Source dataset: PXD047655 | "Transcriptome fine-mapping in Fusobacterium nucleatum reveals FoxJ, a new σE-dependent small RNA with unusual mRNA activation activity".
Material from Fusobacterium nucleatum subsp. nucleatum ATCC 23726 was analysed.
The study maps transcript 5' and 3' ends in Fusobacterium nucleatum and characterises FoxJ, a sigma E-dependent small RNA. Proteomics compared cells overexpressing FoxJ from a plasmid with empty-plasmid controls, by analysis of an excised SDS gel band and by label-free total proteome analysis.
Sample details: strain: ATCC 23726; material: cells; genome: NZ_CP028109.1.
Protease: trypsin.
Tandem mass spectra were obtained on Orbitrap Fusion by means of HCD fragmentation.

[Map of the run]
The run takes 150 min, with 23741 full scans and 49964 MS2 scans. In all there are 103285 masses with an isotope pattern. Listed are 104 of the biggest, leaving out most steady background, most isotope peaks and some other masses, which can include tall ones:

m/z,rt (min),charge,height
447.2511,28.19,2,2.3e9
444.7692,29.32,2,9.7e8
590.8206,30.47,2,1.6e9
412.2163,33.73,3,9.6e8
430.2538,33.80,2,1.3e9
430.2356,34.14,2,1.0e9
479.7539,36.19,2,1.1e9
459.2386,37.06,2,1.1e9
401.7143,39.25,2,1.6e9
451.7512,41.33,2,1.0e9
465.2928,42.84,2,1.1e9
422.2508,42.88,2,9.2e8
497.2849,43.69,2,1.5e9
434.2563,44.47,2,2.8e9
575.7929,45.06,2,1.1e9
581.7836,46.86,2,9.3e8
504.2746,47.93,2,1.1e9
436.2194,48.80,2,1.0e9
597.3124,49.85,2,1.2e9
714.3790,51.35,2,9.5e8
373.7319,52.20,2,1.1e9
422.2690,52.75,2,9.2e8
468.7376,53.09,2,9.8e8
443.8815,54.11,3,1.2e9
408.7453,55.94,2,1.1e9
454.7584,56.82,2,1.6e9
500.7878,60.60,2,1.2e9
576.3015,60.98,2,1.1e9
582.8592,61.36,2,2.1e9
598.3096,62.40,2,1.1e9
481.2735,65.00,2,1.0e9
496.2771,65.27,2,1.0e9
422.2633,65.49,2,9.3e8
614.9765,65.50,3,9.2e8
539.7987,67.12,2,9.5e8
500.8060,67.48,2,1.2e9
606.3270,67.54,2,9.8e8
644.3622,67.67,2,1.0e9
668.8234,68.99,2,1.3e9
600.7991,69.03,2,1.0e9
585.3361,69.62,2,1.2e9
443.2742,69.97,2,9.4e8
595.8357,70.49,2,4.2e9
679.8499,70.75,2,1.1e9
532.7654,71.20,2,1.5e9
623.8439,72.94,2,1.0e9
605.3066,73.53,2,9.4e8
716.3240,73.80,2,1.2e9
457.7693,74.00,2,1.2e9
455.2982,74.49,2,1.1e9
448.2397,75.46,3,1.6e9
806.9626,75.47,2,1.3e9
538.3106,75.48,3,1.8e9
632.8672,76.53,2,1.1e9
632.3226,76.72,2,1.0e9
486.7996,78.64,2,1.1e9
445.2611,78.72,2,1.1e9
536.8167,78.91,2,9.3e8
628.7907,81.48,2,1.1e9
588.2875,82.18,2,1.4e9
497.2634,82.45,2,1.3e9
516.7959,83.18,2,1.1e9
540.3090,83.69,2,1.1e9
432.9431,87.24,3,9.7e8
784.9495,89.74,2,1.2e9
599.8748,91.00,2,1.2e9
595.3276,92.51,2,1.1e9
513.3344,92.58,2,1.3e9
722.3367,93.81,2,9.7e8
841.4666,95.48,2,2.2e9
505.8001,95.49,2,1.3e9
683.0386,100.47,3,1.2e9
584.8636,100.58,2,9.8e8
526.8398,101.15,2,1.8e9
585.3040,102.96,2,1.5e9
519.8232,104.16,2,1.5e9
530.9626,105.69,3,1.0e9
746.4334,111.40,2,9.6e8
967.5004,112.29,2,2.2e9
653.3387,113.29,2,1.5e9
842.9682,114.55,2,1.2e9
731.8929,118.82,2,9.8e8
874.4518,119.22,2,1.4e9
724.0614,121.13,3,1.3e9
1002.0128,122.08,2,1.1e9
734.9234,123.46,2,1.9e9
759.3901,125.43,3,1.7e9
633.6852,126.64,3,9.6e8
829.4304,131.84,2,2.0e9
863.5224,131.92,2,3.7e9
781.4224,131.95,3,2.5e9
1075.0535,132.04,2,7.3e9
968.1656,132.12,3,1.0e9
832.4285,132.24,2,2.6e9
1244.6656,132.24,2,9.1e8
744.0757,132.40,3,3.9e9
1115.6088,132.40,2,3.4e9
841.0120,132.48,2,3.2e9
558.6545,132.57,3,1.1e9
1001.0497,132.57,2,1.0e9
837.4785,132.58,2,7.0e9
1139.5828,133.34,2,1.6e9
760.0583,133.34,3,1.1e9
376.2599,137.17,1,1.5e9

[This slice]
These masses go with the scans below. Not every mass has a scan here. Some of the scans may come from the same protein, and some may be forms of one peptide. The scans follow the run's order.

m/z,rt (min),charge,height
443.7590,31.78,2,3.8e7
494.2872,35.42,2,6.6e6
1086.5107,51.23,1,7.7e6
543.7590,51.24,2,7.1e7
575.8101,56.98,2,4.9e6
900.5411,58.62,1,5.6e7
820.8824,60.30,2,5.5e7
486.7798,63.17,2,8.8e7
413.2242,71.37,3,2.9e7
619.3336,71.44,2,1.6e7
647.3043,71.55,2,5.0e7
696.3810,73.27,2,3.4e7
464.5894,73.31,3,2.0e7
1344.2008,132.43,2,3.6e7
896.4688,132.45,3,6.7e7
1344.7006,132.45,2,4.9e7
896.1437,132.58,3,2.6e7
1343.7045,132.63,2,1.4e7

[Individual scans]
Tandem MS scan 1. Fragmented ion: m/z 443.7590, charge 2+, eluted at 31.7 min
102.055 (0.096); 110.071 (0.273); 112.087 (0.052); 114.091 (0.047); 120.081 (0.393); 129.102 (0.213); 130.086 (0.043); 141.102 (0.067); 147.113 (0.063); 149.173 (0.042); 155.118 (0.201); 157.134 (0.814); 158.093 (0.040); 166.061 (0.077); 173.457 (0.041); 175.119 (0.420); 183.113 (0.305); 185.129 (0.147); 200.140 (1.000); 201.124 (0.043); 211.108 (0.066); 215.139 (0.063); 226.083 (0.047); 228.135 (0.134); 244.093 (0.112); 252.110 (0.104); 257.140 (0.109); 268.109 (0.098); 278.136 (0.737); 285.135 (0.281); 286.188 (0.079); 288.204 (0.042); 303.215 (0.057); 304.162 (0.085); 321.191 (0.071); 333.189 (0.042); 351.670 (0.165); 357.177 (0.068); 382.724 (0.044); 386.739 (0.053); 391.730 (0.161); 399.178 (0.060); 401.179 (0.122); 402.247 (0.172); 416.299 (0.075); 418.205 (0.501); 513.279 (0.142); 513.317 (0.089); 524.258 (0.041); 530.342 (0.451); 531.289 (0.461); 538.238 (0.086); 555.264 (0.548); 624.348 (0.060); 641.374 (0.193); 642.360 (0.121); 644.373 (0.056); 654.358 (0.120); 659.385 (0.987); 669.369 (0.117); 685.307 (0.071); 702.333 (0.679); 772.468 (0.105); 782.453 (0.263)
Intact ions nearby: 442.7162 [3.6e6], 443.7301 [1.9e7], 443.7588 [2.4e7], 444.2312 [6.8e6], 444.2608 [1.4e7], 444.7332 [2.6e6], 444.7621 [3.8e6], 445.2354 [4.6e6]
Best hit: NLENIRK
Chance of being right: 0.99
Next best: nothing close
Fragment assignments:
102.055 (0.096) imm. E; 110.071 (0.273) ?; 112.087 (0.052) imm. R-NH3; 114.091 (0.047) ?; 120.081 (0.393) ?; 129.102 (0.213) y(1)-H2O; 130.086 (0.043) y(1)-NH3; 141.102 (0.067) ?; 147.113 (0.063) y(1); 149.173 (0.042) ?; 155.118 (0.201) ?; 157.134 (0.814) ?; 158.093 (0.040) ?; 166.061 (0.077) ?; 173.457 (0.041) ?; 175.119 (0.420) ?; 183.113 (0.305) ?; 185.129 (0.147) ?; 200.140 (1.000) a(2); 201.124 (0.043) ?; 211.108 (0.066) b(2)-NH3; 215.139 (0.063) ?; 226.083 (0.047) ?; 228.135 (0.134) b(2); 244.093 (0.112) ?; 252.110 (0.104) ?; 257.140 (0.109) ?; 268.109 (0.098) ?; 278.136 (0.737) ?; 285.135 (0.281) ?; 286.188 (0.079) y(2)-NH3; 288.204 (0.042) ?; 303.215 (0.057) y(2); 304.162 (0.085) ?; 321.191 (0.071) y(5)-H2O(2+); 333.189 (0.042) ?; 351.670 (0.165) ?; 357.177 (0.068) b(3); 382.724 (0.044) ?; 386.739 (0.053) y(6)(2+); 391.730 (0.161) ?; 399.178 (0.060) ?; 401.179 (0.122) ?; 402.247 (0.172) ?; 416.299 (0.075) y(3); 418.205 (0.501) ?; 513.279 (0.142) internal ENIR; 513.317 (0.089) y(4)-NH3; 524.258 (0.041) ?; 530.342 (0.451) y(4); 531.289 (0.461) ?; 538.238 (0.086) ?; 555.264 (0.548) ?; 624.348 (0.060) ?; 641.374 (0.193) y(5)-H2O; 642.360 (0.121) y(5)-NH3; 644.373 (0.056) ?; 654.358 (0.120) ?; 659.385 (0.987) y(5); 669.369 (0.117) ?; 685.307 (0.071) ?; 702.333 (0.679) ?; 772.468 (0.105) y(6); 782.453 (0.263) ?

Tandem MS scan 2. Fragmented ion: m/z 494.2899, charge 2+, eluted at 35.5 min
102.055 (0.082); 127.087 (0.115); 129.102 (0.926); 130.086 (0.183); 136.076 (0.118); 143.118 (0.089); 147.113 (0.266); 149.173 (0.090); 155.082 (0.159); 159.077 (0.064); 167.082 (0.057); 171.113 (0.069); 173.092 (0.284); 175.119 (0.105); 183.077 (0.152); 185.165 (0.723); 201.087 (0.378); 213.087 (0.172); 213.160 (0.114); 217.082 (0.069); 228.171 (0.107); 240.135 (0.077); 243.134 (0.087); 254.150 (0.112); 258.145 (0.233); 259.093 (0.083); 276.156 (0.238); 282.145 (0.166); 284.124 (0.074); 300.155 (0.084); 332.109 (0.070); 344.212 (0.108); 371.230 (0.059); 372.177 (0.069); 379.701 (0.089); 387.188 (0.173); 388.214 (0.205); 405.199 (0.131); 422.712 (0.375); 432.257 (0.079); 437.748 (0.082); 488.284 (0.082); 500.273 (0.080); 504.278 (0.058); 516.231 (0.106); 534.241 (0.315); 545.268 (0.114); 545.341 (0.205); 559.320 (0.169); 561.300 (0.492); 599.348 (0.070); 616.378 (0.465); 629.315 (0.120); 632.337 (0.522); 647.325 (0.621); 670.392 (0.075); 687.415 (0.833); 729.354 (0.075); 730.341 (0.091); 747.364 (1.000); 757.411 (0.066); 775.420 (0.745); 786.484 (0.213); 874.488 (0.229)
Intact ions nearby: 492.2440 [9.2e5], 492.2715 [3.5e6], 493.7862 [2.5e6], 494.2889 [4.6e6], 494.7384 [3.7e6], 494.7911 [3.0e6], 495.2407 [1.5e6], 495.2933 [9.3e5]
Best hit: IVKIEEEK
Chance of being right: 0.99
Next best: nothing close
Fragment assignments:
102.055 (0.082) imm. E; 127.087 (0.115) ?; 129.102 (0.926) y(1)-H2O; 130.086 (0.183) y(1)-NH3; 136.076 (0.118) ?; 143.118 (0.089) ?; 147.113 (0.266) y(1); 149.173 (0.090) ?; 155.082 (0.159) ?; 159.077 (0.064) ?; 167.082 (0.057) ?; 171.113 (0.069) ?; 173.092 (0.284) ?; 175.119 (0.105) ?; 183.077 (0.152) ?; 185.165 (0.723) a(2); 201.087 (0.378) ?; 213.087 (0.172) ?; 213.160 (0.114) b(2); 217.082 (0.069) ?; 228.171 (0.107) ?; 240.135 (0.077) ?; 243.134 (0.087) ?; 254.150 (0.112) ?; 258.145 (0.233) y(2)-H2O; 259.093 (0.083) ?; 276.156 (0.238) y(2); 282.145 (0.166) ?; 284.124 (0.074) ?; 300.155 (0.084) ?; 332.109 (0.070) ?; 344.212 (0.108) ?; 371.230 (0.059) internal KIE; 372.177 (0.069) internal IEE; 379.701 (0.089) y(6)-NH3(2+); 387.188 (0.173) y(3)-H2O; 388.214 (0.205) y(6)(2+); 405.199 (0.131) y(3); 422.712 (0.375) ?; 432.257 (0.079) ?; 437.748 (0.082) y(7)(2+); 488.284 (0.082) ?; 500.273 (0.080) internal KIEE; 504.278 (0.058) ?; 516.231 (0.106) y(4)-H2O; 534.241 (0.315) y(4); 545.268 (0.114) ?; 545.341 (0.205) ?; 559.320 (0.169) ?; 561.300 (0.492) ?; 599.348 (0.070) ?; 616.378 (0.465) ?; 629.315 (0.120) y(5)-H2O; 632.337 (0.522) ?; 647.325 (0.621) y(5); 670.392 (0.075) ?; 687.415 (0.833) ?; 729.354 (0.075) ?; 730.341 (0.091) ?; 747.364 (1.000) ?; 757.411 (0.066) y(6)-H2O; 775.420 (0.745) y(6); 786.484 (0.213) ?; 874.488 (0.229) y(7)
Apparently also in the isolation window: EAVAALREK, 2+, precursor 493.79. Ions: 201.087 = b(2) | 300.155 = b(3) | 432.257 = y(3) | 545.341 = y(4) | 616.378 = y(5) | 687.415 = y(6) | 786.484 = y(7)

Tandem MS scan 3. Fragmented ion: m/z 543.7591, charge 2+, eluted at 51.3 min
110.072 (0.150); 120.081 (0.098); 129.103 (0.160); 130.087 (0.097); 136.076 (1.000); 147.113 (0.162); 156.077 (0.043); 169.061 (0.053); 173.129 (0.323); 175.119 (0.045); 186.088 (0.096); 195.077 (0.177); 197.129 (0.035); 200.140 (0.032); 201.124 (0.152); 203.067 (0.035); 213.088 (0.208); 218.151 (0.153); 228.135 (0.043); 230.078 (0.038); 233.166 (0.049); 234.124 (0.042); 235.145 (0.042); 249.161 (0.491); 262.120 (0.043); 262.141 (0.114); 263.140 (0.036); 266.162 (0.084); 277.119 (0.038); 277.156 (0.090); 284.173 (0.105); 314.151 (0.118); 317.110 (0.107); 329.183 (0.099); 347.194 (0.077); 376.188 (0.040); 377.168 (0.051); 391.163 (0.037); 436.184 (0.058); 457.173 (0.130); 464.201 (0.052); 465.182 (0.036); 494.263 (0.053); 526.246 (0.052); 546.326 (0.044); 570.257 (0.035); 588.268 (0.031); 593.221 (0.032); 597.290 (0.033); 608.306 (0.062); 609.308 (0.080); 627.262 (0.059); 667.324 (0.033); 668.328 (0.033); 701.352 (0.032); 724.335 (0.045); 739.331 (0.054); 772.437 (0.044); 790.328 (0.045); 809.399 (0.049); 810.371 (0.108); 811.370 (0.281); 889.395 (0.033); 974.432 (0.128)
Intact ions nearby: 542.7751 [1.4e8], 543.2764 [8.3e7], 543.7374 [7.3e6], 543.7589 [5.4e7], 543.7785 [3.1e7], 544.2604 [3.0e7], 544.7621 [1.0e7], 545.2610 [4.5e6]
Best hit: IYSDNFEAK
Chance of being right: 0.99
Next best: nothing close
Fragment assignments:
110.072 (0.150) ?; 120.081 (0.098) imm. F; 129.103 (0.160) y(1)-H2O; 130.087 (0.097) y(1)-NH3; 136.076 (1.000) imm. Y; 147.113 (0.162) y(1); 156.077 (0.043) ?; 169.061 (0.053) ?; 173.129 (0.323) ?; 175.119 (0.045) ?; 186.088 (0.096) ?; 195.077 (0.177) ?; 197.129 (0.035) ?; 200.140 (0.032) y(2)-H2O; 201.124 (0.152) y(2)-NH3; 203.067 (0.035) internal SD; 213.088 (0.208) ?; 218.151 (0.153) y(2); 228.135 (0.043) ?; 230.078 (0.038) internal DN; 233.166 (0.049) ?; 234.124 (0.042) internal NF-CO; 235.145 (0.042) ?; 249.161 (0.491) a(2); 262.120 (0.043) internal NF; 262.141 (0.114) ?; 263.140 (0.036) ?; 266.162 (0.084) ?; 277.119 (0.038) internal FE; 277.156 (0.090) b(2); 284.173 (0.105) ?; 314.151 (0.118) ?; 317.110 (0.107) internal SDN; 329.183 (0.099) y(3)-H2O; 347.194 (0.077) y(3); 376.188 (0.040) ?; 377.168 (0.051) ?; 391.163 (0.037) internal NFE; 436.184 (0.058) ?; 457.173 (0.130) ?; 464.201 (0.052) ?; 465.182 (0.036) ?; 494.263 (0.053) y(4); 526.246 (0.052) ?; 546.326 (0.044) ?; 570.257 (0.035) ?; 588.268 (0.031) ?; 593.221 (0.032) ?; 597.290 (0.033) ?; 608.306 (0.062) y(5); 609.308 (0.080) ?; 627.262 (0.059) ?; 667.324 (0.033) ?; 668.328 (0.033) ?; 701.352 (0.032) ?; 724.335 (0.045) ?; 739.331 (0.054) ?; 772.437 (0.044) ?; 790.328 (0.045) ?; 809.399 (0.049) ?; 810.371 (0.108) y(7); 811.370 (0.281) ?; 889.395 (0.033) ?; 974.432 (0.128) ?

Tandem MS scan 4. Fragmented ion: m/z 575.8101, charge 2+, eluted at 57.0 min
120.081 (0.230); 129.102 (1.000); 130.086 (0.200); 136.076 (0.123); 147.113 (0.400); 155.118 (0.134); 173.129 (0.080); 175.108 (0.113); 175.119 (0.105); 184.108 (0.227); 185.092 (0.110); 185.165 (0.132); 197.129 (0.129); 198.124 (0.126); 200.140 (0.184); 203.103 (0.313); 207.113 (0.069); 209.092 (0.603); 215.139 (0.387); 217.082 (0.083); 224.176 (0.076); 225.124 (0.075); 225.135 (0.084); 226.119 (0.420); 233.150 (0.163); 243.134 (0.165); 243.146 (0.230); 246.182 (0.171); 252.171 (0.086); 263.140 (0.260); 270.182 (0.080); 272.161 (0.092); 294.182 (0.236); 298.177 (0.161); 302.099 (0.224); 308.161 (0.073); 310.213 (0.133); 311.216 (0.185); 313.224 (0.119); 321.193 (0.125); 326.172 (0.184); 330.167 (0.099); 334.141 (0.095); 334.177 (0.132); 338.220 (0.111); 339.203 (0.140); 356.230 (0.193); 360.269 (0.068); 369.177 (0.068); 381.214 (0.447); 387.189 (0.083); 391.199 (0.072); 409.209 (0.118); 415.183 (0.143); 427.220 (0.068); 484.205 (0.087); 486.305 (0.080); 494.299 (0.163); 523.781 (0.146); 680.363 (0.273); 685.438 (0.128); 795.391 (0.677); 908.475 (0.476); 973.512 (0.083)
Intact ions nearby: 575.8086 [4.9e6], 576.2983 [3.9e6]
Best hit: NKLDGEISFK
Chance of being right: 0.99
Next best: nothing close
Fragment assignments:
120.081 (0.230) imm. F; 129.102 (1.000) y(1)-H2O; 130.086 (0.200) y(1)-NH3; 136.076 (0.123) ?; 147.113 (0.400) y(1); 155.118 (0.134) ?; 173.129 (0.080) ?; 175.108 (0.113) ?; 175.119 (0.105) ?; 184.108 (0.227) ?; 185.092 (0.110) ?; 185.165 (0.132) ?; 197.129 (0.129) ?; 198.124 (0.126) ?; 200.140 (0.184) ?; 203.103 (0.313) ?; 207.113 (0.069) ?; 209.092 (0.603) ?; 215.139 (0.387) ?; 217.082 (0.083) ?; 224.176 (0.076) ?; 225.124 (0.075) ?; 225.135 (0.084) b(2)-H2O; 226.119 (0.420) b(2)-NH3; 233.150 (0.163) ?; 243.134 (0.165) ?; 243.146 (0.230) b(2); 246.182 (0.171) ?; 252.171 (0.086) ?; 263.140 (0.260) ?; 270.182 (0.080) ?; 272.161 (0.092) ?; 294.182 (0.236) y(2); 298.177 (0.161) ?; 302.099 (0.224) internal DGE; 308.161 (0.073) ?; 310.213 (0.133) ?; 311.216 (0.185) ?; 313.224 (0.119) ?; 321.193 (0.125) ?; 326.172 (0.184) ?; 330.167 (0.099) internal EIS; 334.141 (0.095) ?; 334.177 (0.132) ?; 338.220 (0.111) b(3)-H2O; 339.203 (0.140) b(3)-NH3; 356.230 (0.193) b(3); 360.269 (0.068) ?; 369.177 (0.068) ?; 381.214 (0.447) y(3); 387.189 (0.083) internal GEIS; 391.199 (0.072) ?; 409.209 (0.118) ?; 415.183 (0.143) internal LDGE; 427.220 (0.068) ?; 484.205 (0.087) ?; 486.305 (0.080) ?; 494.299 (0.163) y(4); 523.781 (0.146) ?; 680.363 (0.273) y(6); 685.438 (0.128) ?; 795.391 (0.677) y(7); 908.475 (0.476) y(8); 973.512 (0.083) ?

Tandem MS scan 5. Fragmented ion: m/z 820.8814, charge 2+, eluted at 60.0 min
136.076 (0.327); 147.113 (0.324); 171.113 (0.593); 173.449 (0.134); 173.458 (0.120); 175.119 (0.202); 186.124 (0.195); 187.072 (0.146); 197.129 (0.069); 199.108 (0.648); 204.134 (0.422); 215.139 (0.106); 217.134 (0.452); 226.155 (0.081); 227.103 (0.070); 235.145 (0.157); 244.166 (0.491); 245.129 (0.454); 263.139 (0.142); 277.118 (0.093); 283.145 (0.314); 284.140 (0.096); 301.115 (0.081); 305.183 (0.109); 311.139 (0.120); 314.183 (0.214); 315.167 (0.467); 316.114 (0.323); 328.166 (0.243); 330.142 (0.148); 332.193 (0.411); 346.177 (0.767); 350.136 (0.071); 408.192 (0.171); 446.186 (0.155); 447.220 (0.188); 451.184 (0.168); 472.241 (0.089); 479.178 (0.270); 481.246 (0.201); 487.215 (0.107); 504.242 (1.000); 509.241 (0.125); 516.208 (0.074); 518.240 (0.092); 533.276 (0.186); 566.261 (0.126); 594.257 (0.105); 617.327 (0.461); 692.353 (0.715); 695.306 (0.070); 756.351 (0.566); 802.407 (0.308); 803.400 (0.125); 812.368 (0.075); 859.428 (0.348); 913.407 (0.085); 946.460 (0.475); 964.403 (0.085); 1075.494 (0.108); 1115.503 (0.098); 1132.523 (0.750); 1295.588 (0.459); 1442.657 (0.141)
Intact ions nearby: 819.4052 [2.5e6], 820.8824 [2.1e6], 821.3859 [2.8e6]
Best hit: TPFYGESGGQIGDQGK
Chance of being right: 0.99
Next best: nothing close
Fragment assignments:
136.076 (0.327) imm. Y; 147.113 (0.324) y(1); 171.113 (0.593) a(2); 173.449 (0.134) ?; 173.458 (0.120) ?; 175.119 (0.202) ?; 186.124 (0.195) y(2)-H2O; 187.072 (0.146) internal GE; 197.129 (0.069) ?; 199.108 (0.648) b(2); 204.134 (0.422) y(2); 215.139 (0.106) ?; 217.134 (0.452) internal PF-CO; 226.155 (0.081) ?; 227.103 (0.070) ?; 235.145 (0.157) ?; 244.166 (0.491) ?; 245.129 (0.454) internal PF; 263.139 (0.142) ?; 277.118 (0.093) ?; 283.145 (0.314) internal FY-CO; 284.140 (0.096) ?; 301.115 (0.081) internal GDQ; 305.183 (0.109) ?; 311.139 (0.120) internal FY; 314.183 (0.214) y(3)-H2O; 315.167 (0.467) y(3)-NH3; 316.114 (0.323) ?; 328.166 (0.243) b(3)-H2O; 330.142 (0.148) internal SGGQ; 332.193 (0.411) y(3); 346.177 (0.767) b(3); 350.136 (0.071) internal YGE; 408.192 (0.171) internal PFY; 446.186 (0.155) ?; 447.220 (0.188) y(4); 451.184 (0.168) ?; 472.241 (0.089) ?; 479.178 (0.270) ?; 481.246 (0.201) a(4); 487.215 (0.107) y(5)-NH3; 504.242 (1.000) y(5); 509.241 (0.125) b(4); 516.208 (0.074) ?; 518.240 (0.092) ?; 533.276 (0.186) ?; 566.261 (0.126) b(5); 594.257 (0.105) internal PFYGE; 617.327 (0.461) y(6); 692.353 (0.715) ?; 695.306 (0.070) b(6); 756.351 (0.566) ?; 802.407 (0.308) y(8); 803.400 (0.125) ?; 812.368 (0.075) parent-NH3(2+); 859.428 (0.348) y(9); 913.407 (0.085) ?; 946.460 (0.475) y(10); 964.403 (0.085) ?; 1075.494 (0.108) y(11); 1115.503 (0.098) y(12)-NH3; 1132.523 (0.750) y(12); 1295.588 (0.459) y(13); 1442.657 (0.141) y(14)

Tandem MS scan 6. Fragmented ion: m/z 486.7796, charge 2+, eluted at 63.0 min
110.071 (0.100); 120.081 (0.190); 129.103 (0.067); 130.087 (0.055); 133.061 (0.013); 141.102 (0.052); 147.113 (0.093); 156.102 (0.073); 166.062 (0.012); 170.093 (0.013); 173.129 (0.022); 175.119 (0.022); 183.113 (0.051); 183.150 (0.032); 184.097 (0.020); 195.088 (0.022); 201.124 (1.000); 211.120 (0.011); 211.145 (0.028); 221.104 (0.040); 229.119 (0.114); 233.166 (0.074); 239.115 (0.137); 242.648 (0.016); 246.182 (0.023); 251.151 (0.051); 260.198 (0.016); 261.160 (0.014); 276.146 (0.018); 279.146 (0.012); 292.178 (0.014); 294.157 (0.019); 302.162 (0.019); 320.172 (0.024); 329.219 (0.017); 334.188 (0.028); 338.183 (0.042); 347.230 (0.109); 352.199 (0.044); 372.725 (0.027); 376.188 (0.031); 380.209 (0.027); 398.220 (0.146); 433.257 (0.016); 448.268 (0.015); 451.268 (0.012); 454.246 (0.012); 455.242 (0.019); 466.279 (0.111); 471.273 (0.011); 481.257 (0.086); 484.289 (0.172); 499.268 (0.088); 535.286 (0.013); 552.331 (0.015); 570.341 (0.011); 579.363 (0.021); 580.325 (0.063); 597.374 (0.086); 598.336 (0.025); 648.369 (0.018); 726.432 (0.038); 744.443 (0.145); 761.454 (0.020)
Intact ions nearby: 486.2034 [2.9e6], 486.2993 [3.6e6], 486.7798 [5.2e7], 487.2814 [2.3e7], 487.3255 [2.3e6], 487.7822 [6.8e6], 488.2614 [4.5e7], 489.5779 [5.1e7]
Best hit: DIFIHTVK
Chance of being right: 0.99
Next best: nothing close
Fragment assignments:
110.071 (0.100) imm. H; 120.081 (0.190) imm. F; 129.103 (0.067) y(1)-H2O; 130.087 (0.055) y(1)-NH3; 133.061 (0.013) ?; 141.102 (0.052) ?; 147.113 (0.093) y(1); 156.102 (0.073) ?; 166.062 (0.012) ?; 170.093 (0.013) ?; 173.129 (0.022) ?; 175.119 (0.022) ?; 183.113 (0.051) ?; 183.150 (0.032) ?; 184.097 (0.020) ?; 195.088 (0.022) ?; 201.124 (1.000) a(2); 211.120 (0.011) internal HT-CO; 211.145 (0.028) ?; 221.104 (0.040) internal HT-H2O; 229.119 (0.114) b(2); 233.166 (0.074) internal IF-CO; 239.115 (0.137) internal HT; 242.648 (0.016) y(4)(2+); 246.182 (0.023) y(2); 251.151 (0.051) internal IH; 260.198 (0.016) ?; 261.160 (0.014) internal IF; 276.146 (0.018) ?; 279.146 (0.012) ?; 292.178 (0.014) ?; 294.157 (0.019) ?; 302.162 (0.019) ?; 320.172 (0.024) internal HTV-H2O; 329.219 (0.017) y(3)-H2O; 334.188 (0.028) internal IHT-H2O; 338.183 (0.042) internal HTV; 347.230 (0.109) y(3); 352.199 (0.044) internal IHT; 372.725 (0.027) y(6)(2+); 376.188 (0.031) b(3); 380.209 (0.027) ?; 398.220 (0.146) internal FIH; 433.257 (0.016) ?; 448.268 (0.015) ?; 451.268 (0.012) internal IHTV; 454.246 (0.012) ?; 455.242 (0.019) ?; 466.279 (0.111) y(4)-H2O; 471.273 (0.011) ?; 481.257 (0.086) ?; 484.289 (0.172) y(4); 499.268 (0.088) internal FIHT; 535.286 (0.013) ?; 552.331 (0.015) ?; 570.341 (0.011) ?; 579.363 (0.021) y(5)-H2O; 580.325 (0.063) ?; 597.374 (0.086) y(5); 598.336 (0.025) ?; 648.369 (0.018) ?; 726.432 (0.038) y(6)-H2O; 744.443 (0.145) y(6); 761.454 (0.020) ?

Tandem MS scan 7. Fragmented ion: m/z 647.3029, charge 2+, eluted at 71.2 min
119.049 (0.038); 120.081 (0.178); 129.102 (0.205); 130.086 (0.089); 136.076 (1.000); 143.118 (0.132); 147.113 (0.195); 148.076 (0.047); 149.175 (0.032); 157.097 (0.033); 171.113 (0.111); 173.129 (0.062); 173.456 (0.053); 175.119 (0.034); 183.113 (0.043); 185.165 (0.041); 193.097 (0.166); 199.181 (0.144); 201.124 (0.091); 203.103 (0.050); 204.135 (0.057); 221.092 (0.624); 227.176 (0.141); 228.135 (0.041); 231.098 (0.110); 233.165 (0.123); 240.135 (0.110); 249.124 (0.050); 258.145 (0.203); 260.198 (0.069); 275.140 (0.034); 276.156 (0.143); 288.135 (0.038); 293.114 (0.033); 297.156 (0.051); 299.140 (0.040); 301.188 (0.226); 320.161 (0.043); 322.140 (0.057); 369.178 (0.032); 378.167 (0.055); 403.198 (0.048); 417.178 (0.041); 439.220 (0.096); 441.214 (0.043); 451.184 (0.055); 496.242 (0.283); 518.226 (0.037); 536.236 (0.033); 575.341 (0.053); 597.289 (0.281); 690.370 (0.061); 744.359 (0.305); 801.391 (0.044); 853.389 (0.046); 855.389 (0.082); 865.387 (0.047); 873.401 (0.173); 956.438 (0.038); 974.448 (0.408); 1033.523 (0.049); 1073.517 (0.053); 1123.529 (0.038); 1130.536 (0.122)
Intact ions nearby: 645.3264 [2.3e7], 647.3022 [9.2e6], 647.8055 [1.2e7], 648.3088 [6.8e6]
Best hit: YGVTEFTGYEK
Chance of being right: 0.99
Next best: nothing close
Fragment assignments:
119.049 (0.038) ?; 120.081 (0.178) imm. F; 129.102 (0.205) y(1)-H2O; 130.086 (0.089) y(1)-NH3; 136.076 (1.000) imm. Y; 143.118 (0.132) ?; 147.113 (0.195) y(1); 148.076 (0.047) ?; 149.175 (0.032) ?; 157.097 (0.033) internal GV; 171.113 (0.111) ?; 173.129 (0.062) internal VT-CO; 173.456 (0.053) ?; 175.119 (0.034) ?; 183.113 (0.043) internal VT-H2O; 185.165 (0.041) ?; 193.097 (0.166) a(2); 199.181 (0.144) ?; 201.124 (0.091) internal VT; 203.103 (0.050) internal TE-CO; 204.135 (0.057) ?; 221.092 (0.624) b(2); 227.176 (0.141) ?; 228.135 (0.041) ?; 231.098 (0.110) internal TE; 233.165 (0.123) ?; 240.135 (0.110) ?; 249.124 (0.050) internal FT; 258.145 (0.203) y(2)-H2O; 260.198 (0.069) ?; 275.140 (0.034) ?; 276.156 (0.143) y(2); 288.135 (0.038) ?; 293.114 (0.033) internal YE; 297.156 (0.051) ?; 299.140 (0.040) ?; 301.188 (0.226) ?; 320.161 (0.043) b(3); 322.140 (0.057) internal TGY; 369.178 (0.032) ?; 378.167 (0.055) internal TEF; 403.198 (0.048) b(4)-H2O; 417.178 (0.041) ?; 439.220 (0.096) y(3); 441.214 (0.043) ?; 451.184 (0.055) internal TGYE; 496.242 (0.283) y(4); 518.226 (0.037) ?; 536.236 (0.033) ?; 575.341 (0.053) ?; 597.289 (0.281) y(5); 690.370 (0.061) ?; 744.359 (0.305) y(6); 801.391 (0.044) ?; 853.389 (0.046) ?; 855.389 (0.082) b(8); 865.387 (0.047) ?; 873.401 (0.173) y(7); 956.438 (0.038) y(8)-H2O; 974.448 (0.408) y(8); 1033.523 (0.049) ?; 1073.517 (0.053) y(9); 1123.529 (0.038) ?; 1130.536 (0.122) y(10)

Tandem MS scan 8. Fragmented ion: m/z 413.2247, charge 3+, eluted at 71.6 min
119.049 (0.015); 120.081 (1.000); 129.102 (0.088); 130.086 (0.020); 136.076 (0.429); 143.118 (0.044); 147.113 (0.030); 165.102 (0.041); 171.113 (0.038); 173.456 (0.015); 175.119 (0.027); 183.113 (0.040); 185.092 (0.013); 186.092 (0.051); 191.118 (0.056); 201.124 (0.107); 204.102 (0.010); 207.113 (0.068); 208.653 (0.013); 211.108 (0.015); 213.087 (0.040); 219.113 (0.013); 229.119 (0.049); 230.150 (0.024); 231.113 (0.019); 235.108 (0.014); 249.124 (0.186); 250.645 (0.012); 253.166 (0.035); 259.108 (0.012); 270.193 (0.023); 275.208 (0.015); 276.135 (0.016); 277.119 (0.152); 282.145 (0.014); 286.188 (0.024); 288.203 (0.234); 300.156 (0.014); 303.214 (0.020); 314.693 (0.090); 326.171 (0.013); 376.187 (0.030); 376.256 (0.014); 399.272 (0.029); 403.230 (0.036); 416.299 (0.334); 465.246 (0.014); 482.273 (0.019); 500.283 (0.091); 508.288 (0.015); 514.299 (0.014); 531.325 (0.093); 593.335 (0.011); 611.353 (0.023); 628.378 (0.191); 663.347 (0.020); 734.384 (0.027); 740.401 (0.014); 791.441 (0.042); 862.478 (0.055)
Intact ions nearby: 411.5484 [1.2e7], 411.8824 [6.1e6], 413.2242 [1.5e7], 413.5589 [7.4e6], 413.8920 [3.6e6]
Best hit: FEVAYPDLRK
Chance of being right: 0.99
Next best: nothing close
Fragment assignments:
119.049 (0.015) ?; 120.081 (1.000) imm. F; 129.102 (0.088) y(1)-H2O; 130.086 (0.020) y(1)-NH3; 136.076 (0.429) imm. Y; 143.118 (0.044) internal VA-CO; 147.113 (0.030) y(1); 165.102 (0.041) ?; 171.113 (0.038) internal VA; 173.456 (0.015) ?; 175.119 (0.027) ?; 183.113 (0.040) ?; 185.092 (0.013) internal PD-CO; 186.092 (0.051) ?; 191.118 (0.056) ?; 201.124 (0.107) internal EV-CO; 204.102 (0.010) ?; 207.113 (0.068) internal AY-CO; 208.653 (0.013) y(3)(2+); 211.108 (0.015) internal EV-H2O; 213.087 (0.040) internal PD; 219.113 (0.013) ?; 229.119 (0.049) internal EV; 230.150 (0.024) ?; 231.113 (0.019) ?; 235.108 (0.014) internal AY; 249.124 (0.186) a(2); 250.645 (0.012) ?; 253.166 (0.035) ?; 259.108 (0.012) b(2)-H2O; 270.193 (0.023) internal LR; 275.208 (0.015) ?; 276.135 (0.016) ?; 277.119 (0.152) b(2); 282.145 (0.014) internal EVA-H2O; 286.188 (0.024) y(2)-NH3; 288.203 (0.234) ?; 300.156 (0.014) internal EVA; 303.214 (0.020) y(2); 314.693 (0.090) y(5)(2+); 326.171 (0.013) internal PDL; 376.187 (0.030) b(3); 376.256 (0.014) ?; 399.272 (0.029) y(3)-NH3; 403.230 (0.036) ?; 416.299 (0.334) y(3); 465.246 (0.014) ?; 482.273 (0.019) internal PDLR; 500.283 (0.091) ?; 508.288 (0.015) ?; 514.299 (0.014) y(4)-NH3; 531.325 (0.093) y(4); 593.335 (0.011) ?; 611.353 (0.023) y(5)-NH3; 628.378 (0.191) y(5); 663.347 (0.020) ?; 734.384 (0.027) ?; 740.401 (0.014) ?; 791.441 (0.042) y(6); 862.478 (0.055) y(7)

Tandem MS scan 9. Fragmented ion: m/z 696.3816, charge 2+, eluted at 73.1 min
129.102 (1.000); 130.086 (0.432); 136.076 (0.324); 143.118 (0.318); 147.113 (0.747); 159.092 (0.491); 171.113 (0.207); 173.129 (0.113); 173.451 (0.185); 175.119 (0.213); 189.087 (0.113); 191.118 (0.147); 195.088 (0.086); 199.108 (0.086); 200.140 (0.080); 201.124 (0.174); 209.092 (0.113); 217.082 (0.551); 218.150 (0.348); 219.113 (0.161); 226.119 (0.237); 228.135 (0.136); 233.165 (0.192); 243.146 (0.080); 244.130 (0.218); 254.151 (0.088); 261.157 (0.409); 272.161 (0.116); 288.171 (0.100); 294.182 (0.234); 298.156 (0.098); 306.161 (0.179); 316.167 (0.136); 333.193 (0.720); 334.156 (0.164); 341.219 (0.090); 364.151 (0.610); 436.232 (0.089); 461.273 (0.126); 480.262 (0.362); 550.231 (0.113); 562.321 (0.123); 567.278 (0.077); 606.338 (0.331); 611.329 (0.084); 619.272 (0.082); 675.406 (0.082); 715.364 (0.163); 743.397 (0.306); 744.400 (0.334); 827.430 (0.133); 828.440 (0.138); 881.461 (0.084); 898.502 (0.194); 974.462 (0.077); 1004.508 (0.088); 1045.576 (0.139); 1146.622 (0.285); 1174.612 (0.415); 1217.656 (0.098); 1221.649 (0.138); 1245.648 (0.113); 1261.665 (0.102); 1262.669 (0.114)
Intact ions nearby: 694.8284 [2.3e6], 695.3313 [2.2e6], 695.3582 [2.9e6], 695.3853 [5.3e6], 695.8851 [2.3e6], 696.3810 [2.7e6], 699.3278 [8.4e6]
Best hit: GITVLREEFEAK
Chance of being right: 0.99
Next best: nothing close
Fragment assignments:
129.102 (1.000) y(1)-H2O; 130.086 (0.432) y(1)-NH3; 136.076 (0.324) ?; 143.118 (0.318) a(2); 147.113 (0.747) y(1); 159.092 (0.491) ?; 171.113 (0.207) b(2); 173.129 (0.113) ?; 173.451 (0.185) ?; 175.119 (0.213) ?; 189.087 (0.113) ?; 191.118 (0.147) ?; 195.088 (0.086) ?; 199.108 (0.086) ?; 200.140 (0.080) y(2)-H2O; 201.124 (0.174) y(2)-NH3; 209.092 (0.113) ?; 217.082 (0.551) ?; 218.150 (0.348) y(2); 219.113 (0.161) ?; 226.119 (0.237) ?; 228.135 (0.136) ?; 233.165 (0.192) ?; 243.146 (0.080) ?; 244.130 (0.218) ?; 254.151 (0.088) b(3)-H2O; 261.157 (0.409) ?; 272.161 (0.116) b(3); 288.171 (0.100) ?; 294.182 (0.234) ?; 298.156 (0.098) ?; 306.161 (0.179) ?; 316.167 (0.136) ?; 333.193 (0.720) ?; 334.156 (0.164) ?; 341.219 (0.090) ?; 364.151 (0.610) ?; 436.232 (0.089) ?; 461.273 (0.126) ?; 480.262 (0.362) ?; 550.231 (0.113) ?; 562.321 (0.123) ?; 567.278 (0.077) ?; 606.338 (0.331) ?; 611.329 (0.084) y(10)(2+); 619.272 (0.082) ?; 675.406 (0.082) ?; 715.364 (0.163) ?; 743.397 (0.306) ?; 744.400 (0.334) ?; 827.430 (0.133) ?; 828.440 (0.138) ?; 881.461 (0.084) ?; 898.502 (0.194) b(8); 974.462 (0.077) ?; 1004.508 (0.088) y(8)-NH3; 1045.576 (0.139) b(9); 1146.622 (0.285) a(10); 1174.612 (0.415) b(10); 1217.656 (0.098) a(11); 1221.649 (0.138) y(10); 1245.648 (0.113) b(11); 1261.665 (0.102) ?; 1262.669 (0.114) ?

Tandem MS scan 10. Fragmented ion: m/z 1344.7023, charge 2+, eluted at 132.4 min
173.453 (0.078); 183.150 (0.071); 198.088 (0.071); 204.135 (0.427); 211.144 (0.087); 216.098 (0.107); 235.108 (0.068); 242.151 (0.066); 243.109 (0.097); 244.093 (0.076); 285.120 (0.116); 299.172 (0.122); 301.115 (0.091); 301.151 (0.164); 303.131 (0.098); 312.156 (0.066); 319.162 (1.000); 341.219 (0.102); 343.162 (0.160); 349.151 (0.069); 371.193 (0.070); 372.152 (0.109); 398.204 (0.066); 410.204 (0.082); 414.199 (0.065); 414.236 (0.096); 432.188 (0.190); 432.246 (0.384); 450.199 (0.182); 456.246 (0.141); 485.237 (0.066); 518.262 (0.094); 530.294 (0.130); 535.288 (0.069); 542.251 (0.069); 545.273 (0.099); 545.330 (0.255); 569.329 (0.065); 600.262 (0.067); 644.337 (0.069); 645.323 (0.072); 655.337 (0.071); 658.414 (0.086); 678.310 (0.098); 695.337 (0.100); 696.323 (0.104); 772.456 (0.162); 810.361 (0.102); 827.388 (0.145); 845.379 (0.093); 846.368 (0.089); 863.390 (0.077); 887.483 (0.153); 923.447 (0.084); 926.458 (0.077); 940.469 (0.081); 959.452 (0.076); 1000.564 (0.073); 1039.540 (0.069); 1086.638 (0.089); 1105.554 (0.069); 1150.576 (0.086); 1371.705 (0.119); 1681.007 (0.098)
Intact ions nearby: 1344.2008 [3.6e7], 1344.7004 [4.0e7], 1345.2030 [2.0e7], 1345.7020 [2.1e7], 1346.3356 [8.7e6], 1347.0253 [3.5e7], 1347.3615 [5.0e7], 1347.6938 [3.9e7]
Best hit: FSNTLDQGIQLVNQEIDNLLIN(+0.98)GK at M+1
Chance of being right: 0.90
Next best: nothing close
Fragment assignments:
173.453 (0.078) ?; 183.150 (0.071) ?; 198.088 (0.071) internal NT-H2O; 204.135 (0.427) y(2); 211.144 (0.087) ?; 216.098 (0.107) internal NT; 235.108 (0.068) b(2); 242.151 (0.066) internal IQ; 243.109 (0.097) internal NQ; 244.093 (0.076) internal DQ; 285.120 (0.116) internal SNT-H2O; 299.172 (0.122) internal QGI; 301.115 (0.091) internal DQG; 301.151 (0.164) y(3)-H2O; 303.131 (0.098) internal SNT; 312.156 (0.066) ?; 319.162 (1.000) y(3); 341.219 (0.102) internal QLV; 343.162 (0.160) internal IDN; 349.151 (0.069) b(3); 371.193 (0.070) internal QEI; 372.152 (0.109) internal NQE; 398.204 (0.066) ?; 410.204 (0.082) ?; 414.199 (0.065) internal LDQG; 414.236 (0.096) y(4)-H2O; 432.188 (0.190) b(4)-H2O; 432.246 (0.384) y(4); 450.199 (0.182) b(4); 456.246 (0.141) internal IDNL; 485.237 (0.066) internal NQEI; 518.262 (0.094) ?; 530.294 (0.130) ?; 535.288 (0.069) ?; 542.251 (0.069) ?; 545.273 (0.099) b(5)-H2O; 545.330 (0.255) y(5); 569.329 (0.065) ?; 600.262 (0.067) ?; 644.337 (0.069) ?; 645.323 (0.072) ?; 655.337 (0.071) ?; 658.414 (0.086) y(6); 678.310 (0.098) b(6); 695.337 (0.100) ?; 696.323 (0.104) ?; 772.456 (0.162) y(7); 810.361 (0.102) ?; 827.388 (0.145) ?; 845.379 (0.093) b(8)-H2O; 846.368 (0.089) b(8)-NH3; 863.390 (0.077) b(8); 887.483 (0.153) y(8); 923.447 (0.084) ?; 926.458 (0.077) ?; 940.469 (0.081) ?; 959.452 (0.076) b(9)-NH3; 1000.564 (0.073) y(9); 1039.540 (0.069) ?; 1086.638 (0.089) ?; 1105.554 (0.069) ?; 1150.576 (0.086) ?; 1371.705 (0.119) y(12); 1681.007 (0.098) ?

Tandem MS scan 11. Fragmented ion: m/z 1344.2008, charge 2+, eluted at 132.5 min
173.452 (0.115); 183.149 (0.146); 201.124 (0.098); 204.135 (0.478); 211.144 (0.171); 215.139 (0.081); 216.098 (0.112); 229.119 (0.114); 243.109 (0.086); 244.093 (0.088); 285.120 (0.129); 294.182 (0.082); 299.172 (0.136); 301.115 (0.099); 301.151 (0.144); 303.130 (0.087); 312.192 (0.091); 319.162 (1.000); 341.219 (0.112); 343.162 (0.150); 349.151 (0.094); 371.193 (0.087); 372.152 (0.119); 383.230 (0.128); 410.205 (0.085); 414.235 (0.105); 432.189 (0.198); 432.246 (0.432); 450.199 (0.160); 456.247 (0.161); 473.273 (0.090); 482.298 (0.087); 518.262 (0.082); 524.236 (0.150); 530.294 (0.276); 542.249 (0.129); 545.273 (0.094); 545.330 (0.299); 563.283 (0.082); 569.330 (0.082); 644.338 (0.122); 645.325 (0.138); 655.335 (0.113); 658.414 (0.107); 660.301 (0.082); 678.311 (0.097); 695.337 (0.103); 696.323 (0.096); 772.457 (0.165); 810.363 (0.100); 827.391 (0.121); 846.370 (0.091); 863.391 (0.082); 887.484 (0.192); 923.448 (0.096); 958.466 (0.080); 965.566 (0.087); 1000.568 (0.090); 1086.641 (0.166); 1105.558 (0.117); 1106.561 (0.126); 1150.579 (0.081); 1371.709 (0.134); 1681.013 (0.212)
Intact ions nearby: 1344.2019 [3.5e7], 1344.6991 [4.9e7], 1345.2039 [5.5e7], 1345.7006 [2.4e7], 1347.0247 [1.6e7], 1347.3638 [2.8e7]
Best hit: FSNTLDQGIQLVNQEIDNLLIN(+0.98)GK
Chance of being right: 0.99
Next best: nothing close
Fragment assignments:
173.452 (0.115) ?; 183.149 (0.146) ?; 201.124 (0.098) internal LD-CO; 204.135 (0.478) y(2); 211.144 (0.171) ?; 215.139 (0.081) internal TL; 216.098 (0.112) internal NT; 229.119 (0.114) internal LD; 243.109 (0.086) internal NQ; 244.093 (0.088) internal DQ; 285.120 (0.129) internal SNT-H2O; 294.182 (0.082) ?; 299.172 (0.136) internal QGI; 301.115 (0.099) internal DQG; 301.151 (0.144) y(3)-H2O; 303.130 (0.087) internal SNT; 312.192 (0.091) ?; 319.162 (1.000) y(3); 341.219 (0.112) internal QLV; 343.162 (0.150) internal IDN; 349.151 (0.094) b(3); 371.193 (0.087) internal QEI; 372.152 (0.119) internal NQE; 383.230 (0.128) ?; 410.205 (0.085) ?; 414.235 (0.105) y(4)-H2O; 432.189 (0.198) b(4)-H2O; 432.246 (0.432) y(4); 450.199 (0.160) b(4); 456.247 (0.161) internal IDNL; 473.273 (0.090) ?; 482.298 (0.087) ?; 518.262 (0.082) ?; 524.236 (0.150) ?; 530.294 (0.276) ?; 542.249 (0.129) ?; 545.273 (0.094) b(5)-H2O; 545.330 (0.299) y(5); 563.283 (0.082) b(5); 569.330 (0.082) ?; 644.338 (0.122) ?; 645.325 (0.138) ?; 655.335 (0.113) ?; 658.414 (0.107) y(6); 660.301 (0.082) b(6)-H2O; 678.311 (0.097) b(6); 695.337 (0.103) ?; 696.323 (0.096) ?; 772.457 (0.165) y(7); 810.363 (0.100) ?; 827.391 (0.121) ?; 846.370 (0.091) b(8)-NH3; 863.391 (0.082) b(8); 887.484 (0.192) y(8); 923.448 (0.096) ?; 958.466 (0.080) b(9)-H2O; 965.566 (0.087) ?; 1000.568 (0.090) y(9); 1086.641 (0.166) ?; 1105.558 (0.117) ?; 1106.561 (0.126) ?; 1150.579 (0.081) ?; 1371.709 (0.134) y(12); 1681.013 (0.212) ?

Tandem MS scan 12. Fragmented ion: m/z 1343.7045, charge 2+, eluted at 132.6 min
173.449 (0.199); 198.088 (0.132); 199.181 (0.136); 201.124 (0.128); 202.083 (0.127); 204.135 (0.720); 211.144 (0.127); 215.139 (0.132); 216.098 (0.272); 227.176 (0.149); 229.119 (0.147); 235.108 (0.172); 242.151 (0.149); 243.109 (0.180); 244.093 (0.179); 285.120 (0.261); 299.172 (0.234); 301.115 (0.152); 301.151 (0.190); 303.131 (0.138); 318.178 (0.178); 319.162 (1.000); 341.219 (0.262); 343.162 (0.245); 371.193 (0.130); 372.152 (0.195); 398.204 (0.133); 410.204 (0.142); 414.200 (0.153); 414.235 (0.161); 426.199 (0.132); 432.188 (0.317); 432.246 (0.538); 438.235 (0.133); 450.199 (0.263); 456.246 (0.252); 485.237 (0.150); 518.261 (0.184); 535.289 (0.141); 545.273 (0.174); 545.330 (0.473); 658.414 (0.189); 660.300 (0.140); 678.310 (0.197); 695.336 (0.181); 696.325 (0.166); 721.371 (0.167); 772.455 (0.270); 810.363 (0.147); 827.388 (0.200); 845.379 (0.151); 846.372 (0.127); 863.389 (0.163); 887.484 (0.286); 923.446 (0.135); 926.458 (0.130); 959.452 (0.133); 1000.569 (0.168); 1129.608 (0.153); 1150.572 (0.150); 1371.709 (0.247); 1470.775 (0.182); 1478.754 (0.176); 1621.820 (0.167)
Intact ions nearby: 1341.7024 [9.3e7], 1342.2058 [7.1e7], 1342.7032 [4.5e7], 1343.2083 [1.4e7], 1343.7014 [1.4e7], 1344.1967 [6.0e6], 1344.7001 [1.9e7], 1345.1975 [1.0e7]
Against scan 11, this peptide measures about 0.99 Da lighter. Recurring here: scan 11's b(4), b(6), b(8) and y(2). Shifted by that mass: scan 11's y(3) to 318.178.
Best hit: FSNTLDQGIQLVNQEIDNLLINGK
Chance of being right: 0.90
Next best: nothing close
Fragment assignments:
173.449 (0.199) ?; 198.088 (0.132) ?; 199.181 (0.136) ?; 201.124 (0.128) ?; 202.083 (0.127) ?; 204.135 (0.720) y(2); 211.144 (0.127) ?; 215.139 (0.132) ?; 216.098 (0.272) ?; 227.176 (0.149) ?; 229.119 (0.147) ?; 235.108 (0.172) b(2); 242.151 (0.149) ?; 243.109 (0.180) ?; 244.093 (0.179) ?; 285.120 (0.261) internal SNT-H2O; 299.172 (0.234) internal QGI; 301.115 (0.152) internal DQG; 301.151 (0.190) y(3)-NH3; 303.131 (0.138) internal SNT; 318.178 (0.178) y(3); 319.162 (1.000) ?; 341.219 (0.262) internal QLV; 343.162 (0.245) internal IDN; 371.193 (0.130) internal QEI; 372.152 (0.195) internal NQE; 398.204 (0.133) ?; 410.204 (0.142) ?; 414.200 (0.153) internal LDQG; 414.235 (0.161) y(4)-NH3; 426.199 (0.132) ?; 432.188 (0.317) b(4)-H2O; 432.246 (0.538) ?; 438.235 (0.133) ?; 450.199 (0.263) b(4); 456.246 (0.252) internal IDNL; 485.237 (0.150) internal NQEI; 518.261 (0.184) ?; 535.289 (0.141) ?; 545.273 (0.174) b(5)-H2O; 545.330 (0.473) ?; 658.414 (0.189) ?; 660.300 (0.140) b(6)-H2O; 678.310 (0.197) b(6); 695.336 (0.181) ?; 696.325 (0.166) ?; 721.371 (0.167) ?; 772.455 (0.270) ?; 810.363 (0.147) ?; 827.388 (0.200) ?; 845.379 (0.151) b(8)-H2O; 846.372 (0.127) ?; 863.389 (0.163) b(8); 887.484 (0.286) ?; 923.446 (0.135) ?; 926.458 (0.130) ?; 959.452 (0.133) b(9)-NH3; 1000.569 (0.168) ?; 1129.608 (0.153) ?; 1150.572 (0.150) ?; 1371.709 (0.247) ?; 1470.775 (0.182) ?; 1478.754 (0.176) ?; 1621.820 (0.167) ?

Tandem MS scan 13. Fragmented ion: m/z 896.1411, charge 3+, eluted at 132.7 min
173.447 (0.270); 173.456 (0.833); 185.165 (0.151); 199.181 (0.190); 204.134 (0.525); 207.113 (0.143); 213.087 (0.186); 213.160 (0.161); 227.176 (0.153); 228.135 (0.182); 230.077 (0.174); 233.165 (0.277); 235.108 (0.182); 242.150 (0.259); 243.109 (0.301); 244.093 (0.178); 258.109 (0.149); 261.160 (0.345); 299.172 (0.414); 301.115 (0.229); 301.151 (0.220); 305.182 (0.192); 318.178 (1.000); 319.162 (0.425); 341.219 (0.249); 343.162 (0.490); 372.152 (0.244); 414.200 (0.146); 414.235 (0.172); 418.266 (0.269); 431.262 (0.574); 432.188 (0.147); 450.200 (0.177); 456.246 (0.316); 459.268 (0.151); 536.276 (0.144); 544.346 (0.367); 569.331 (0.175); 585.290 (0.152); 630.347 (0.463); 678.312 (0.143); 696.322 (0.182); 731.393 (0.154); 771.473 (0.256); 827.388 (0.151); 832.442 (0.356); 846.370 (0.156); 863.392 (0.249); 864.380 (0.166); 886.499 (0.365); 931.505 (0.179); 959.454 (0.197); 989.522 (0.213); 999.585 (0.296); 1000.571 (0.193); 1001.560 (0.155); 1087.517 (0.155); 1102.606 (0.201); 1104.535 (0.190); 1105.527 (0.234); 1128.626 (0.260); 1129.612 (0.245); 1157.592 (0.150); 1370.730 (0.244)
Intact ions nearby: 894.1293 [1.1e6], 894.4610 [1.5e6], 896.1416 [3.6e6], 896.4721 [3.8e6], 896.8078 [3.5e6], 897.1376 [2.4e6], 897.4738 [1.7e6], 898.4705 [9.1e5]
The same neutral mass as scan 12, at another charge and at about the same time. Shared peaks include that scan's b(2), b(4), b(6), b(8), y(2) and y(3).
Best hit: FSNTLDQGIQLVNQEIDNLLINGK
Chance of being right: 0.99
Next best: nothing close
Fragment assignments:
173.447 (0.270) ?; 173.456 (0.833) ?; 185.165 (0.151) ?; 199.181 (0.190) ?; 204.134 (0.525) y(2); 207.113 (0.143) a(2); 213.087 (0.186) ?; 213.160 (0.161) ?; 227.176 (0.153) ?; 228.135 (0.182) ?; 230.077 (0.174) ?; 233.165 (0.277) ?; 235.108 (0.182) b(2); 242.150 (0.259) ?; 243.109 (0.301) ?; 244.093 (0.178) ?; 258.109 (0.149) ?; 261.160 (0.345) ?; 299.172 (0.414) internal QGI; 301.115 (0.229) internal DQG; 301.151 (0.220) y(3)-NH3; 305.182 (0.192) ?; 318.178 (1.000) y(3); 319.162 (0.425) ?; 341.219 (0.249) internal QLV; 343.162 (0.490) internal IDN; 372.152 (0.244) internal NQE; 414.200 (0.146) internal LDQG; 414.235 (0.172) y(4)-NH3; 418.266 (0.269) ?; 431.262 (0.574) y(4); 432.188 (0.147) b(4)-H2O; 450.200 (0.177) b(4); 456.246 (0.316) internal IDNL; 459.268 (0.151) ?; 536.276 (0.144) ?; 544.346 (0.367) y(5); 569.331 (0.175) ?; 585.290 (0.152) ?; 630.347 (0.463) ?; 678.312 (0.143) b(6); 696.322 (0.182) ?; 731.393 (0.154) ?; 771.473 (0.256) y(7); 827.388 (0.151) ?; 832.442 (0.356) ?; 846.370 (0.156) b(8)-NH3; 863.392 (0.249) b(8); 864.380 (0.166) ?; 886.499 (0.365) y(8); 931.505 (0.179) ?; 959.454 (0.197) b(9)-NH3; 989.522 (0.213) ?; 999.585 (0.296) y(9); 1000.571 (0.193) ?; 1001.560 (0.155) ?; 1087.517 (0.155) b(10)-NH3; 1102.606 (0.201) ?; 1104.535 (0.190) b(10); 1105.527 (0.234) ?; 1128.626 (0.260) y(10); 1129.612 (0.245) ?; 1157.592 (0.150) ?; 1370.730 (0.244) y(12)

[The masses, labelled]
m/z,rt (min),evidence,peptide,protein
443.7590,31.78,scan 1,NLENIRK,alaS
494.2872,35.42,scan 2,IVKIEEEK,alaS
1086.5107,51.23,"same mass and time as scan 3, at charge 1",IYSDNFEAK,alaS
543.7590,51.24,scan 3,IYSDNFEAK,alaS
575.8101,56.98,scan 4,NKLDGEISFK,alaS
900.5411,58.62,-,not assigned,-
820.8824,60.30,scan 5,TPFYGESGGQIGDQGK,alaS
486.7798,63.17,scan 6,DIFIHTVK,alaS
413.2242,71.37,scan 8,FEVAYPDLRK,alaS
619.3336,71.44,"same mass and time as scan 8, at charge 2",FEVAYPDLRK,alaS
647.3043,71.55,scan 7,YGVTEFTGYEK,alaS
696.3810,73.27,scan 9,GITVLREEFEAK,alaS
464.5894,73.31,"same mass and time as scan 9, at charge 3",GITVLREEFEAK,alaS
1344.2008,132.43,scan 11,FSNTLDQGIQLVNQEIDNLLIN(+0.98)GK,alaS
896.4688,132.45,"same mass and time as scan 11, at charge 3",FSNTLDQGIQLVNQEIDNLLIN(+0.98)GK,alaS
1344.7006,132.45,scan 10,FSNTLDQGIQLVNQEIDNLLIN(+0.98)GK at M+1,alaS
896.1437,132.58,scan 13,FSNTLDQGIQLVNQEIDNLLINGK,alaS
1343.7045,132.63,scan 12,FSNTLDQGIQLVNQEIDNLLINGK,alaS

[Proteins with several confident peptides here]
- Scans 1, 2, 3, 4, 5, 6, 7, 8, 9, 10, 11, 12 and 13: 10 peptides of Alanine--tRNA ligase (alaS, D5RBP3). These scans cover residues 333-391, 411-422, 453-463, 488-512 and 521-528 of its 867 residues.